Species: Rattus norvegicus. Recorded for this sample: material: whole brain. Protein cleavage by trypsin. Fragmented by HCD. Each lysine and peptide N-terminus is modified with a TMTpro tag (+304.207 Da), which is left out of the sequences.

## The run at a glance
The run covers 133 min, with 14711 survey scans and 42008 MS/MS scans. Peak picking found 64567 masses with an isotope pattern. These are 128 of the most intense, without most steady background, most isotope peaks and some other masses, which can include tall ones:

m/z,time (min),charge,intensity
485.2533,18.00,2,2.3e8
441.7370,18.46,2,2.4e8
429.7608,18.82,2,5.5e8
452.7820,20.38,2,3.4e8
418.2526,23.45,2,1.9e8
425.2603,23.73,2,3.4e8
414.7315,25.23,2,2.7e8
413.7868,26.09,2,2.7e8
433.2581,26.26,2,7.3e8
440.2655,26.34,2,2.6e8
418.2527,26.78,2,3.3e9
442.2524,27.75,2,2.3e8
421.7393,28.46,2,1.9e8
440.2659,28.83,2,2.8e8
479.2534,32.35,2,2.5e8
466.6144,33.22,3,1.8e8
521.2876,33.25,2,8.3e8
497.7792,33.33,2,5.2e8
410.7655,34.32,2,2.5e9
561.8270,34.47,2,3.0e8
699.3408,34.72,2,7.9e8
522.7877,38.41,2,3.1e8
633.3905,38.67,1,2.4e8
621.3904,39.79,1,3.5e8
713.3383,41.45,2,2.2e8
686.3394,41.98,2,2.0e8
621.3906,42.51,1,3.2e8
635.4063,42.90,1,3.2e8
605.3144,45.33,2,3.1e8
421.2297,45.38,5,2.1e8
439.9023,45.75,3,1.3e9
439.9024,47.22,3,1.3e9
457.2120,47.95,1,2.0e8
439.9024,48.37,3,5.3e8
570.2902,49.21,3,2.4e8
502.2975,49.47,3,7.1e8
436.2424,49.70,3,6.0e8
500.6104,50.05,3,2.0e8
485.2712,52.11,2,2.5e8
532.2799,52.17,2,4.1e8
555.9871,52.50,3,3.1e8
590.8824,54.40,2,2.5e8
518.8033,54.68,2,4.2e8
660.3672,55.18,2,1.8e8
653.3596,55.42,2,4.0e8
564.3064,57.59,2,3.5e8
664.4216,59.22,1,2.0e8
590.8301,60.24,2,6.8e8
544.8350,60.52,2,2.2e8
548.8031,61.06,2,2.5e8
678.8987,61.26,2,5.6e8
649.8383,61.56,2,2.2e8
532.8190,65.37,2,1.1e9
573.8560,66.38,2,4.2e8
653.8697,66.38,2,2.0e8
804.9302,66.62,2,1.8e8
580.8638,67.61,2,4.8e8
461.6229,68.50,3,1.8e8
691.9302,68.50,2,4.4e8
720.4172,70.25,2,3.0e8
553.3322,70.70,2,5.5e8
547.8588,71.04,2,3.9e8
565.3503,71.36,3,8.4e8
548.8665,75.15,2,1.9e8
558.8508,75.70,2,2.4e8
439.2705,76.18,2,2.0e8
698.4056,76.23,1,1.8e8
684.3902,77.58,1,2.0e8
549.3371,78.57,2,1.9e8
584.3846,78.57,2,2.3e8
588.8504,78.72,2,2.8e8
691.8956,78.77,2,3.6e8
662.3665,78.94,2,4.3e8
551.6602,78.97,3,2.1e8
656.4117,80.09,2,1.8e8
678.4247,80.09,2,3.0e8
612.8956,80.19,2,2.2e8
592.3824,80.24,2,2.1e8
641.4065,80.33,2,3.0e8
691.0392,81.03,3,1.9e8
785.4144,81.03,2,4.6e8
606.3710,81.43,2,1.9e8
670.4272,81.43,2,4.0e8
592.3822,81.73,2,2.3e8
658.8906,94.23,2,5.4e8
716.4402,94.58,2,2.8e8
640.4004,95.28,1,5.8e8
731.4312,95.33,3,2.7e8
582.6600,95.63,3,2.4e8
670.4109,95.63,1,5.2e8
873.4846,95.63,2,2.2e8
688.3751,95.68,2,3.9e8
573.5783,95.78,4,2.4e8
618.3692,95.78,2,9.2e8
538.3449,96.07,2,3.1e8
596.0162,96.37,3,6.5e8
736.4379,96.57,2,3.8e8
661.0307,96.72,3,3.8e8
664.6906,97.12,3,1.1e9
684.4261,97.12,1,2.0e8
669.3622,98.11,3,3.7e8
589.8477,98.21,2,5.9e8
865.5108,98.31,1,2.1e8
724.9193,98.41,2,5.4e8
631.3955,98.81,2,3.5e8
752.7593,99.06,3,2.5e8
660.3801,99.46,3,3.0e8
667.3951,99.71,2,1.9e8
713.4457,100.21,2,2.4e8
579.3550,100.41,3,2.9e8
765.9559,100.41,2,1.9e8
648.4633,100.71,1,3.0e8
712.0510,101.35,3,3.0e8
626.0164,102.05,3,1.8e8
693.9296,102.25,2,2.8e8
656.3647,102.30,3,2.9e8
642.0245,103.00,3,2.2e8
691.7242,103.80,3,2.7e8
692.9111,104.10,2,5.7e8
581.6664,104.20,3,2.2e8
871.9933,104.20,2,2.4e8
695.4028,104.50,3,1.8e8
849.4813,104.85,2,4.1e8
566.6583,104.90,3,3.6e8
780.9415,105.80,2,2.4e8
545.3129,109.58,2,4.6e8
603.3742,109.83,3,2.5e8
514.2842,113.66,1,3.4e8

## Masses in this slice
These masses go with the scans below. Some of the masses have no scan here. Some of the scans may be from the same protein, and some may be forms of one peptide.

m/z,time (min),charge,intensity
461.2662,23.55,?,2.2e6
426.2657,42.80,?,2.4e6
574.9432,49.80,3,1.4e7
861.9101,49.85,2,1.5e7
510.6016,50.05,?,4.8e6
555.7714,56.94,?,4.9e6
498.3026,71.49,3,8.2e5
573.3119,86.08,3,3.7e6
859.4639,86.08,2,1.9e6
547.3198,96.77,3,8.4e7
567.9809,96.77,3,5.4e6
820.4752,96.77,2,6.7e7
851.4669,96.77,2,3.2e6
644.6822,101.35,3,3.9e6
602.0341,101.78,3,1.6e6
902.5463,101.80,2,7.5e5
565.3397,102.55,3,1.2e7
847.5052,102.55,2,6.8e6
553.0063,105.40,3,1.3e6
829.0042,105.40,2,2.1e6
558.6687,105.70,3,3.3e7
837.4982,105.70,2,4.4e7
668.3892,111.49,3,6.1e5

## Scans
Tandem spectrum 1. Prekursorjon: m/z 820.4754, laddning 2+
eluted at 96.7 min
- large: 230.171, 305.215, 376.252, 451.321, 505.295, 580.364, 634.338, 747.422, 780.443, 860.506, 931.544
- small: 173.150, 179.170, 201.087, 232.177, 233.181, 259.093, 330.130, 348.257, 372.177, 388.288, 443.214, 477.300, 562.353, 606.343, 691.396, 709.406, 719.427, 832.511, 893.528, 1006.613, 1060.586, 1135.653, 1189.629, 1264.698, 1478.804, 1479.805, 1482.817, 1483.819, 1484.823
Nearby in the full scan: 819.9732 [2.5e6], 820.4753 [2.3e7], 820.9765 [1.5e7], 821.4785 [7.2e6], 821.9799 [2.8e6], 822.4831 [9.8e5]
Assigned peaks:
451.32  y1 +K
580.36  y2 +E
709.41  y3 +E
780.44  y4 +A
893.53  y5 +L
1006.61  y6 +L
1135.65  y7 +E
1264.70  y8 +E
376.25  b1 +A
505.30  b2 +E
634.34  b3 +E
747.42  b4 +L
860.51  b5 +L
931.54  b6 +A
1060.59  b7 +E
1189.63  b8 +E
562.35  y2-H2O
691.40  y3-H2O
348.26  a1
477.30  a2
606.34  a3
719.43  a4
832.51  a5
201.09  int(AE)
259.09  int(EE)
330.13  int(AEE)
372.18  int(EEL)
443.21  int(LAEE)
305.22  whole tag
Best match: AEELLAEEK, 99%
From: Dynamin-1-like protein (Dnm1l, O35303)

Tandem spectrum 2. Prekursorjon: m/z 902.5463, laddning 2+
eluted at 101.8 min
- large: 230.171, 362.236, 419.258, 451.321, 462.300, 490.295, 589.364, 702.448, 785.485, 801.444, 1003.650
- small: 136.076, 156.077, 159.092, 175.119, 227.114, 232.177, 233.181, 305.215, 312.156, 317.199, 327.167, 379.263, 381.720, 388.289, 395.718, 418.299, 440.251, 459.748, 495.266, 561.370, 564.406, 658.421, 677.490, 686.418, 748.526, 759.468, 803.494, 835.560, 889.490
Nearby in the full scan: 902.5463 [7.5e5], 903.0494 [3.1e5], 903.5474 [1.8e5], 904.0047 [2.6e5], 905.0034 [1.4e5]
Assigned peaks:
451.32  y1 +K
564.41  y2 +L
677.49  y3 +L
748.53  y4 +A
835.56  y5 +S
1003.65  y7 +PA
362.24  b1 +G
490.30  b2 +Q
686.42  b4 +PV
801.44  b5 +D
462.30  a2
658.42  a4
312.16  int(PVD)
327.17  int(PASA)
440.25  int(PASAL)
305.22  whole tag
Best match: GQPVDPASALLK, 99%
From: Ataxin-1 (Atxn1, Q63540)

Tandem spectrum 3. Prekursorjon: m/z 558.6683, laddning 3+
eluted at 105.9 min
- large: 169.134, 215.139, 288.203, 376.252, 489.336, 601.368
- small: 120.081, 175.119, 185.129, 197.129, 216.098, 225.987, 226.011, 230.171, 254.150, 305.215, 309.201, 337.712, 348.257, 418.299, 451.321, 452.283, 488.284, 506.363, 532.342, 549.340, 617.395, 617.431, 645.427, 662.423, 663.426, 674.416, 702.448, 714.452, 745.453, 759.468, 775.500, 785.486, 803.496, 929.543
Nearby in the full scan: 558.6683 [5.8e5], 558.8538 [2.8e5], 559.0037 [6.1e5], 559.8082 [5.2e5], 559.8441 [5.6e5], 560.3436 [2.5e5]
Assigned peaks:
175.12  y1 +R
288.20  y2 +I
488.28  y4 +AE
601.37  y5 +I
714.45  y6 +I
929.54  y8 +SQ
376.25  b1 +A
489.34  b2 +L
617.40  b3 +Q
674.42  b4 +G
745.45  b5 +A
348.26  a1
216.10  int(GAS)
305.22  whole tag
Best match: ALQGASQIIAEIR, 99%
From: Dynamin-1-like protein (Dnm1l, O35303)

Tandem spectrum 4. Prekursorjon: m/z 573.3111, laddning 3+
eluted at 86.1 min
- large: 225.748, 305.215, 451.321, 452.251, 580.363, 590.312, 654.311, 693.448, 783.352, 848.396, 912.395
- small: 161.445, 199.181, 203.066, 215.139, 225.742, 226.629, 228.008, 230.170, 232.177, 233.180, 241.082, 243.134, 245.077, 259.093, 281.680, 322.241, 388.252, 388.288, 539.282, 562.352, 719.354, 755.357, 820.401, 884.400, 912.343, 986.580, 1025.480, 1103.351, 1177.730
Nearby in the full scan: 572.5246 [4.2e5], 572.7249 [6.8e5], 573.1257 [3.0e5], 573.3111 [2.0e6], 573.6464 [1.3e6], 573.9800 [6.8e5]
Assigned peaks:
451.32  y1 +K
580.36  y2 +E
693.45  y3 +L
452.25  b1 +M(ox)
539.28  b2 +S
654.31  b3 +D
783.35  b4 +E
912.40  b5 +E
1025.48  b6 +I
562.35  y2-H2O
281.68  y2-H2O 2+
590.31  b3-CH4SO
719.35  b4-CH4SO
848.40  b5-CH4SO
755.36  a4
884.40  a5
203.07  int(SD)
215.14  int(EI-CO)
241.08  int(EE-H2O)
243.13  int(EI)
245.08  int(DE)
259.09  int(EE)
305.22  whole tag
Best match: M(ox)SDEEILEK, 99%
From: Serine/threonine-protein kinase PAK 1 (Pak1, P35465)

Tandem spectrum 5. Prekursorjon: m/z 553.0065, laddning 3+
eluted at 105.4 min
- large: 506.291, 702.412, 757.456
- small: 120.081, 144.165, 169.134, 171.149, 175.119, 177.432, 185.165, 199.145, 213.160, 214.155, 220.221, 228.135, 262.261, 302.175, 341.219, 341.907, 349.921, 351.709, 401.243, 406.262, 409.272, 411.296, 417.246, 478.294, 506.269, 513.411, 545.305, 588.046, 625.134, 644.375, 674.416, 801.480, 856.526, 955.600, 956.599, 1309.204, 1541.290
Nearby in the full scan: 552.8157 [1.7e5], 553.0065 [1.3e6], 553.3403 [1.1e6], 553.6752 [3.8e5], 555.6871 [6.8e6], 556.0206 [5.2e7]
Assigned peaks:
175.12  y1 +R
417.25  y3 +LE
545.31  y4 +Q
644.38  y5 +V
757.46  y6 +L
856.53  y7 +V
955.60  y8 +V
506.29  b3 +SGG
702.41  b5 +PV
801.48  b6 +V
674.42  a5
171.15  int(VV-CO)
185.17  int(VL-CO)
199.15  int(VV)
213.16  int(VL)
228.14  int(VQ)
341.22  int(LVQ)
411.30  int(VVVL)
956.60  y8 M+1
Best match: SGGPVVVLVQLER, 99%
From: U5 small nuclear ribonucleoprotein 200 kDa helicase (Snrnp200, F1LNJ2)

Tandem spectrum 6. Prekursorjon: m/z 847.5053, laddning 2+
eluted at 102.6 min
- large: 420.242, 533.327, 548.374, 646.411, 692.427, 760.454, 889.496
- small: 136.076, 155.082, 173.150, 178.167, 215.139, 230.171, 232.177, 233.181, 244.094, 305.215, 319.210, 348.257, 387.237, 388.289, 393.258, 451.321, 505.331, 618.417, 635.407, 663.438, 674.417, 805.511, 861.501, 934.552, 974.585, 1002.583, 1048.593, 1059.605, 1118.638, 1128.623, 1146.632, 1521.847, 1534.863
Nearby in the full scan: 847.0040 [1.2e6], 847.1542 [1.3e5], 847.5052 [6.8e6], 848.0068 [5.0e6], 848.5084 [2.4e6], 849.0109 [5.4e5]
Assigned peaks:
451.32  y1 +K
548.37  y2 +P
635.41  y3 +S
692.43  y4 +G
805.51  y5 +L
934.55  y6 +E
1048.59  y7 +N
420.24  b1 +D
533.33  b2 +L
646.41  b3 +L
760.45  b4 +N
889.50  b5 +E
1002.58  b6 +L
1059.61  b7 +G
1146.63  b8 +S
674.42  y4-H2O
1128.62  b8-H2O
505.33  a2
618.42  a3
861.50  a5
974.59  a6
1118.64  a8
244.09  int(NE)
305.22  whole tag
Best match: DLLNELGSPK, 99%
From: WD repeat domain 11 (Wdr11, A0A8I6ACB1)

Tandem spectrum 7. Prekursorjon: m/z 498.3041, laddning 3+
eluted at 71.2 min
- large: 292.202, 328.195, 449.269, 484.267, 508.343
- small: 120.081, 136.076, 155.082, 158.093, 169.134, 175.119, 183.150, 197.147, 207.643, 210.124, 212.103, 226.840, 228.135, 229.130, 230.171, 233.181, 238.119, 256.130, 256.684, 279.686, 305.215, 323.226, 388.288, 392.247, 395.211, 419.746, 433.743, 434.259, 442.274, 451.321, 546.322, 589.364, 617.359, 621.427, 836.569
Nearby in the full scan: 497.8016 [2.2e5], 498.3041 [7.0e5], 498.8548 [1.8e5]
Assigned peaks:
451.32  y1 +K
508.34  y2 +G
621.43  y3 +L
392.25  b1 +S
449.27  b2 +G
546.32  b3 +P
617.36  b4 +A
589.36  a4
238.12  int(PGT-H2O)
256.13  int(PGT)
305.22  whole tag
Best match: SGPAPGTLGK, 99%
From: Death-inducer obliterator 1 (Dido1, A0A8I5ZXE0)

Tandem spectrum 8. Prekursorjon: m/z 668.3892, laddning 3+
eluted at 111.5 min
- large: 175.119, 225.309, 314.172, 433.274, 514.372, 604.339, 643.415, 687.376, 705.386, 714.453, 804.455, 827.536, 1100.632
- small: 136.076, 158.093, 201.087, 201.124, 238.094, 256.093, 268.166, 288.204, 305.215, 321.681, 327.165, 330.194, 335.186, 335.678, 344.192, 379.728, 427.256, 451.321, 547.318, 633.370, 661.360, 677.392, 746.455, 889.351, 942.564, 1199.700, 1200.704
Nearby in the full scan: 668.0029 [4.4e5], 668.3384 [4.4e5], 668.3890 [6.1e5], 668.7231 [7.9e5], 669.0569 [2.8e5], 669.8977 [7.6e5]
Assigned peaks:
175.12  y1 +R
288.20  y2 +L
514.37  y4 +LL
643.42  y5 +E
714.45  y6 +A
827.54  y7 +I
942.56  y8 +D
1100.63  y10 +GT
1199.70  y11 +V
433.27  b1 +Q
547.32  b2 +N
604.34  b3 +G
705.39  b4 +T
804.46  b5 +V
158.09  y1-NH3
687.38  b4-H2O
677.39  a4
201.09  int(AE)
201.12  int(TV)
314.17  int(IAE)
427.26  int(IAEL)
305.22  whole tag
1200.70  y11 M+1
Best match: QNGTVVGTDIAELLLR, 99%
From: Protein transport protein sec16 (Sec16a, A0A8I5ZTA3)

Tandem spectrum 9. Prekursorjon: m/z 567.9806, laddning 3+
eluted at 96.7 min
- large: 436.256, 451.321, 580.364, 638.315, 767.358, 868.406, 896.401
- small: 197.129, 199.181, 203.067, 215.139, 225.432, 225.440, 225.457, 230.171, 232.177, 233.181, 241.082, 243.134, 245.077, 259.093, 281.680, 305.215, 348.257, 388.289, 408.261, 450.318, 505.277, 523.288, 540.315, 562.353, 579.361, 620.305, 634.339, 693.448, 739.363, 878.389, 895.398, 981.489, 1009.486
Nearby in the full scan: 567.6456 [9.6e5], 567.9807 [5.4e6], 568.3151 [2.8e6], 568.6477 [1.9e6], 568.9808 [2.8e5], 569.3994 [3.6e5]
Relative to scan 4, the neutral mass is about 15.99 Da lighter. The peaks in common include that scan's y1, y2 and y3. Moved by the same mass: that scan's b1 to 436.26, b2 to 523.29, b3 to 638.32, b4 to 767.36, b5 to 896.40.
Assigned peaks:
451.32  y1 +K
580.36  y2 +E
693.45  y3 +L
436.26  b1 +M
523.29  b2 +S
638.32  b3 +D
767.36  b4 +E
896.40  b5 +E
1009.49  b6 +I
562.35  y2-H2O
281.68  y2-H2O 2+
505.28  b2-H2O
620.31  b3-H2O
878.39  b5-H2O
408.26  a1
739.36  a4
868.41  a5
981.49  a6
203.07  int(SD)
215.14  int(EI-CO)
241.08  int(EE-H2O)
243.13  int(EI)
245.08  int(DE)
259.09  int(EE)
305.22  whole tag
Best match: MSDEEILEK, 99%
From: Serine/threonine-protein kinase PAK 1 (Pak1, P35465)

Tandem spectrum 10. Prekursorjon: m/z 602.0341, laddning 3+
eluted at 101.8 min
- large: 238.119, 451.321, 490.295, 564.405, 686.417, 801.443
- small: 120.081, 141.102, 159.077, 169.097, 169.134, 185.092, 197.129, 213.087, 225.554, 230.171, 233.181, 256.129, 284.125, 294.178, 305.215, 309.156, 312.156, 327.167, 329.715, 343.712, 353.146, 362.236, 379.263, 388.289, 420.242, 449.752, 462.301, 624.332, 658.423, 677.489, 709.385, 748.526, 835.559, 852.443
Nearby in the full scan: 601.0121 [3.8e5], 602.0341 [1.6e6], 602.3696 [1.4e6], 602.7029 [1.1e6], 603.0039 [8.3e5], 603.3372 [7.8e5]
The same neutral mass as scan 2, in a different charge state and at about the same time. Recurring here: scan 2's b2, b4, b5, y1, y2, y3, y4 and y5.
Assigned peaks:
451.32  y1 +K
564.41  y2 +L
677.49  y3 +L
748.53  y4 +A
835.56  y5 +S
362.24  b1 +G
490.30  b2 +Q
686.42  b4 +PV
801.44  b5 +D
462.30  a2
658.42  a4
141.10  int(PA-CO)
159.08  int(AS)
169.10  int(PA)
169.13  int(PV-CO)
185.09  int(DP-CO)
197.13  int(PV)
213.09  int(DP)
238.12  int(PAS-H2O)
256.13  int(PAS)
284.13  int(DPA)
312.16  int(PVD)
327.17  int(PASA)
305.22  whole tag
Best match: GQPVDPASALLK, 99%
From: Ataxin-1 (Atxn1, Q63540)

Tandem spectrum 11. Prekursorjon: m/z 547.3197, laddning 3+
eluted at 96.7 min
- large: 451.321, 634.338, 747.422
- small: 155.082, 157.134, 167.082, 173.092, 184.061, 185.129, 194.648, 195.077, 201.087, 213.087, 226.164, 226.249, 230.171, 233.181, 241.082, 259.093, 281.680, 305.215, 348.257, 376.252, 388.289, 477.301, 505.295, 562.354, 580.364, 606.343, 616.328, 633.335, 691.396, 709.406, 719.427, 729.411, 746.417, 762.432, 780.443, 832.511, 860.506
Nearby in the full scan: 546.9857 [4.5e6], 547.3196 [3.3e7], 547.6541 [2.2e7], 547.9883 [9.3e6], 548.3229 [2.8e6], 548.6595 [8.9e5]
Same neutral mass as scan 1, in a different charge state and at about the same time. Recurring here: scan 1's b2, b3, b4, b5, y1, y2, y3 and y4.
Assigned peaks:
451.32  y1 +K
226.16  y1 2+
580.36  y2 +E
709.41  y3 +E
780.44  y4 +A
376.25  b1 +A
505.30  b2 +E
634.34  b3 +E
747.42  b4 +L
860.51  b5 +L
562.35  y2-H2O
281.68  y2-H2O 2+
691.40  y3-H2O
762.43  y4-H2O
616.33  b3-H2O
729.41  b4-H2O
348.26  a1
477.30  a2
606.34  a3
719.43  a4
832.51  a5
157.13  int(LA-CO)
173.09  int(AE-CO)
185.13  int(LA)
201.09  int(AE)
241.08  int(EE-H2O)
259.09  int(EE)
305.22  whole tag
Best match: AEELLAEEK, 99%
From: Dynamin-1-like protein (Dnm1l, O35303)

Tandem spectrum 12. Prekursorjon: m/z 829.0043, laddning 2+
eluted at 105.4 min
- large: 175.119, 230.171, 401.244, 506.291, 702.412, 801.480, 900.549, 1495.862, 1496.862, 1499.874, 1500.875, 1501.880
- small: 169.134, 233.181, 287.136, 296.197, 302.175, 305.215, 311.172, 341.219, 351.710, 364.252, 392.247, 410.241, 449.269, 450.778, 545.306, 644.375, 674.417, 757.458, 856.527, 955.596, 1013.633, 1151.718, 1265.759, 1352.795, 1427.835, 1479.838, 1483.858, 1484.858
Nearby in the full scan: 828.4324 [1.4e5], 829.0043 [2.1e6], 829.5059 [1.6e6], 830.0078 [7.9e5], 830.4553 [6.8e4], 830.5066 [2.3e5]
Same neutral mass as scan 5, in a different charge state and at about the same time. The peaks in common include that scan's b5, b6, y1, y4, y5, y6, y7 and y8.
Assigned peaks:
175.12  y1 +R
545.31  y4 +QLE
644.38  y5 +V
757.46  y6 +L
856.53  y7 +V
955.60  y8 +V
1151.72  y10 +PV
1265.76  y12 +GG
392.25  b1 +S
449.27  b2 +G
506.29  b3 +G
702.41  b5 +PV
801.48  b6 +V
900.55  b7 +V
1013.63  b8 +L
287.14  y2-NH3
364.25  a1
674.42  a5
296.20  int(PVV)
311.17  int(GGPV)
341.22  int(LVQ)
305.22  whole tag
Best match: SGGPVVVLVQLER, 99%
From: U5 small nuclear ribonucleoprotein 200 kDa helicase (Snrnp200, F1LNJ2)

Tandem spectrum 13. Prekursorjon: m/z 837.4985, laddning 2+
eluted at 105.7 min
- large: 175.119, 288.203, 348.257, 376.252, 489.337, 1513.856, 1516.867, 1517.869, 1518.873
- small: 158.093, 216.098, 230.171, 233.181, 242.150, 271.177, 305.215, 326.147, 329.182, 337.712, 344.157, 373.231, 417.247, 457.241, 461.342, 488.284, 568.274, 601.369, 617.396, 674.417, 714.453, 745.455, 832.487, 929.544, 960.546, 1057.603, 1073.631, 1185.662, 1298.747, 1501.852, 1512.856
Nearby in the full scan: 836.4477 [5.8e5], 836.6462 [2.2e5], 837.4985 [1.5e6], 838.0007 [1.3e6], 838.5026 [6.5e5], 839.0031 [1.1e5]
Same neutral mass as scan 3, in a different charge state and at about the same time. The peaks in common include scan 3's b4, b5, y1, y2, y4, y5, y6 and y8.
Assigned peaks:
175.12  y1 +R
288.20  y2 +I
417.25  y3 +E
488.28  y4 +A
601.37  y5 +I
714.45  y6 +I
929.54  y8 +SQ
1057.60  y10 +GA
1185.66  y11 +Q
1298.75  y12 +L
376.25  b1 +A
489.34  b2 +L
617.40  b3 +Q
674.42  b4 +G
745.46  b5 +A
832.49  b6 +S
960.55  b7 +Q
1073.63  b8 +I
158.09  y1-NH3
271.18  y2-NH3
348.26  a1
461.34  a2
216.10  int(SQ)
242.15  int(LQ)
329.18  int(SQI)
344.16  int(QGAS)
305.22  whole tag
Best match: ALQGASQIIAEIR, 99%
From: Dynamin-1-like protein (Dnm1l, O35303)

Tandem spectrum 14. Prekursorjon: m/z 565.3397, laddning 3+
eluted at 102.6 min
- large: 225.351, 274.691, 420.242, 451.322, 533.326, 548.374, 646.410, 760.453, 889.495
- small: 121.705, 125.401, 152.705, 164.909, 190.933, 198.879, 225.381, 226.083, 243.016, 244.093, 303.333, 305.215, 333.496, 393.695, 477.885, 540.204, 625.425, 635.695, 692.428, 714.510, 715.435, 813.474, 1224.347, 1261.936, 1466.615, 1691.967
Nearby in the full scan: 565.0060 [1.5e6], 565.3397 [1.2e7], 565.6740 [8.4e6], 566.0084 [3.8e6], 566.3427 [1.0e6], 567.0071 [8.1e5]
Same neutral mass as scan 6, at another charge and at about the same time. The peaks in common include scan 6's b1, b2, b3, b4, b5, y1, y2 and y4.
Assigned peaks:
451.32  y1 +K
548.37  y2 +P
274.69  y2 2+
692.43  y4 +GS
420.24  b1 +D
533.33  b2 +L
646.41  b3 +L
760.45  b4 +N
889.50  b5 +E
226.08  int(NE-H2O)
244.09  int(NE)
305.22  whole tag
Best match: DLLNELGSPK, 99%
From: WD repeat domain 11 (Wdr11, A0A8I6ACB1)

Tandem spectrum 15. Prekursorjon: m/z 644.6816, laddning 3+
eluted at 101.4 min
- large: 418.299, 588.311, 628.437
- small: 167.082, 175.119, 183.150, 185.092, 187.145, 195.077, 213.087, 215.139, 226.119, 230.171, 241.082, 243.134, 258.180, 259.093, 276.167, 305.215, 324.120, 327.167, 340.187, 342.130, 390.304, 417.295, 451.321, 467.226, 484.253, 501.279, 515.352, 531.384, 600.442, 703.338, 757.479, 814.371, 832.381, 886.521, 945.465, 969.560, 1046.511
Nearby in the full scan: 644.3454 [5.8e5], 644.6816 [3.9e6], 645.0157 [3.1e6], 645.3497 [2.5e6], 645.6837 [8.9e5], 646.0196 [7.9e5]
Assigned peaks:
175.12  y1 +R
276.17  y2 +T
501.28  y4 +PQ
588.31  y5 +S
703.34  y6 +D
832.38  y7 +E
945.47  y8 +L
1046.51  y9 +T
418.30  b1 +L
515.35  b2 +P
628.44  b3 +I
757.48  b4 +E
886.52  b5 +E
484.25  y4-NH3
814.37  y7-H2O
969.56  b6-H2O
390.30  a1
600.44  a3
167.08  int(SP-H2O)
185.09  int(SP)
187.15  int(TL-CO)
215.14  int(TL)
226.12  int(PQ)
241.08  int(EE-H2O)
243.13  int(IE)
259.09  int(EE)
327.17  int(PQT)
340.19  int(PIE)
305.22  whole tag
Best match: LPIEETLEDSPQTR, 99%
From: Adaptor protein, phosphotyrosine interacting with PH domain and leucine zipper 1 (Appl1, A0ABK0M7T7)

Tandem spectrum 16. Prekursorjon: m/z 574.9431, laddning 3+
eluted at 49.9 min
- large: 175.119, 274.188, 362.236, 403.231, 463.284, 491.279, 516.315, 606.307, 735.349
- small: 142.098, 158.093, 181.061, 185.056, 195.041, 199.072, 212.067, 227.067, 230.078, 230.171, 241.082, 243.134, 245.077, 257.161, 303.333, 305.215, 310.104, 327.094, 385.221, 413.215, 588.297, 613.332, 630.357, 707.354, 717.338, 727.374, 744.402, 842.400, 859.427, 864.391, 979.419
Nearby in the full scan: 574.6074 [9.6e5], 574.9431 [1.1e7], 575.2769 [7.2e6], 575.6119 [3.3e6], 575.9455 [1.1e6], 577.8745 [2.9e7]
Assigned peaks:
175.12  y1 +R
274.19  y2 +V
403.23  y3 +E
516.32  y4 +L
630.36  y5 +N
744.40  y6 +N
859.43  y7 +D
362.24  b1 +G
491.28  b2 +E
606.31  b3 +D
735.35  b4 +E
864.39  b5 +E
979.42  b6 +D
158.09  y1-NH3
257.16  y2-NH3
385.22  y3-H2O
613.33  y5-NH3
727.37  y6-NH3
842.40  y7-NH3
588.30  b3-H2O
717.34  b4-H2O
463.28  a2
707.35  a4
227.07  int(ED-H2O)
230.08  int(DN)
243.13  int(LE)
245.08  int(ED)
305.22  whole tag
Best match: GEDEEDNNLEVR, 99%
From: Dolichyl-diphosphooligosaccharide--protein glycosyltransferase subunit 1 (Rpn1, P07153)

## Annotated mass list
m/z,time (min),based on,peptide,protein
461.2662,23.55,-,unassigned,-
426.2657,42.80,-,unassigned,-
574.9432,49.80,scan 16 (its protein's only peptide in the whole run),GEDEEDNNLEVR,Rpn1 (rests on one peptide)
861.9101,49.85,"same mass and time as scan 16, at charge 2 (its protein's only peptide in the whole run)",GEDEEDNNLEVR,Rpn1 (rests on one peptide)
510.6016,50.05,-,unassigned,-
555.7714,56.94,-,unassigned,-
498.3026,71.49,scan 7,SGPAPGTLGK,Dido1
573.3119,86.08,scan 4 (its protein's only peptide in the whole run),M(ox)SDEEILEK,Pak1 (rests on one peptide)
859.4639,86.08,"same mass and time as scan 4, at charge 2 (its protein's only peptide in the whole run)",M(ox)SDEEILEK,Pak1 (rests on one peptide)
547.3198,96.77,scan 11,AEELLAEEK,Dnm1l
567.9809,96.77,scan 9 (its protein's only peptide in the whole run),MSDEEILEK,Pak1 (rests on one peptide)
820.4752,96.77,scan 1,AEELLAEEK,Dnm1l
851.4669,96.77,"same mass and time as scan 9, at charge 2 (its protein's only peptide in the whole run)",MSDEEILEK,Pak1 (rests on one peptide)
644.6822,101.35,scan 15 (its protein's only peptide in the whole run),LPIEETLEDSPQTR,Appl1 (rests on one peptide)
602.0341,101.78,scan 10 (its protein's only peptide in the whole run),GQPVDPASALLK,Atxn1 (rests on one peptide)
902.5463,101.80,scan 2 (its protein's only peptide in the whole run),GQPVDPASALLK,Atxn1 (rests on one peptide)
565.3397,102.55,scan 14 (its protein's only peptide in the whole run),DLLNELGSPK,Wdr11 (rests on one peptide)
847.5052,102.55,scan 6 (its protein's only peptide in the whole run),DLLNELGSPK,Wdr11 (rests on one peptide)
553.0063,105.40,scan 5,SGGPVVVLVQLER,Snrnp200
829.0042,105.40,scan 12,SGGPVVVLVQLER,Snrnp200
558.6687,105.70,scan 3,ALQGASQIIAEIR,Dnm1l
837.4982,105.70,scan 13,ALQGASQIIAEIR,Dnm1l
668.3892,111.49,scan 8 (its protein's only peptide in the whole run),QNGTVVGTDIAELLLR,Sec16a (rests on one peptide)

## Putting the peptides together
- Scans 1, 3, 11 and 13: 2 peptides of Dynamin-1-like protein (Dnm1l, O35303). These scans cover residues 617-625 and 738-750 of its 755 residues.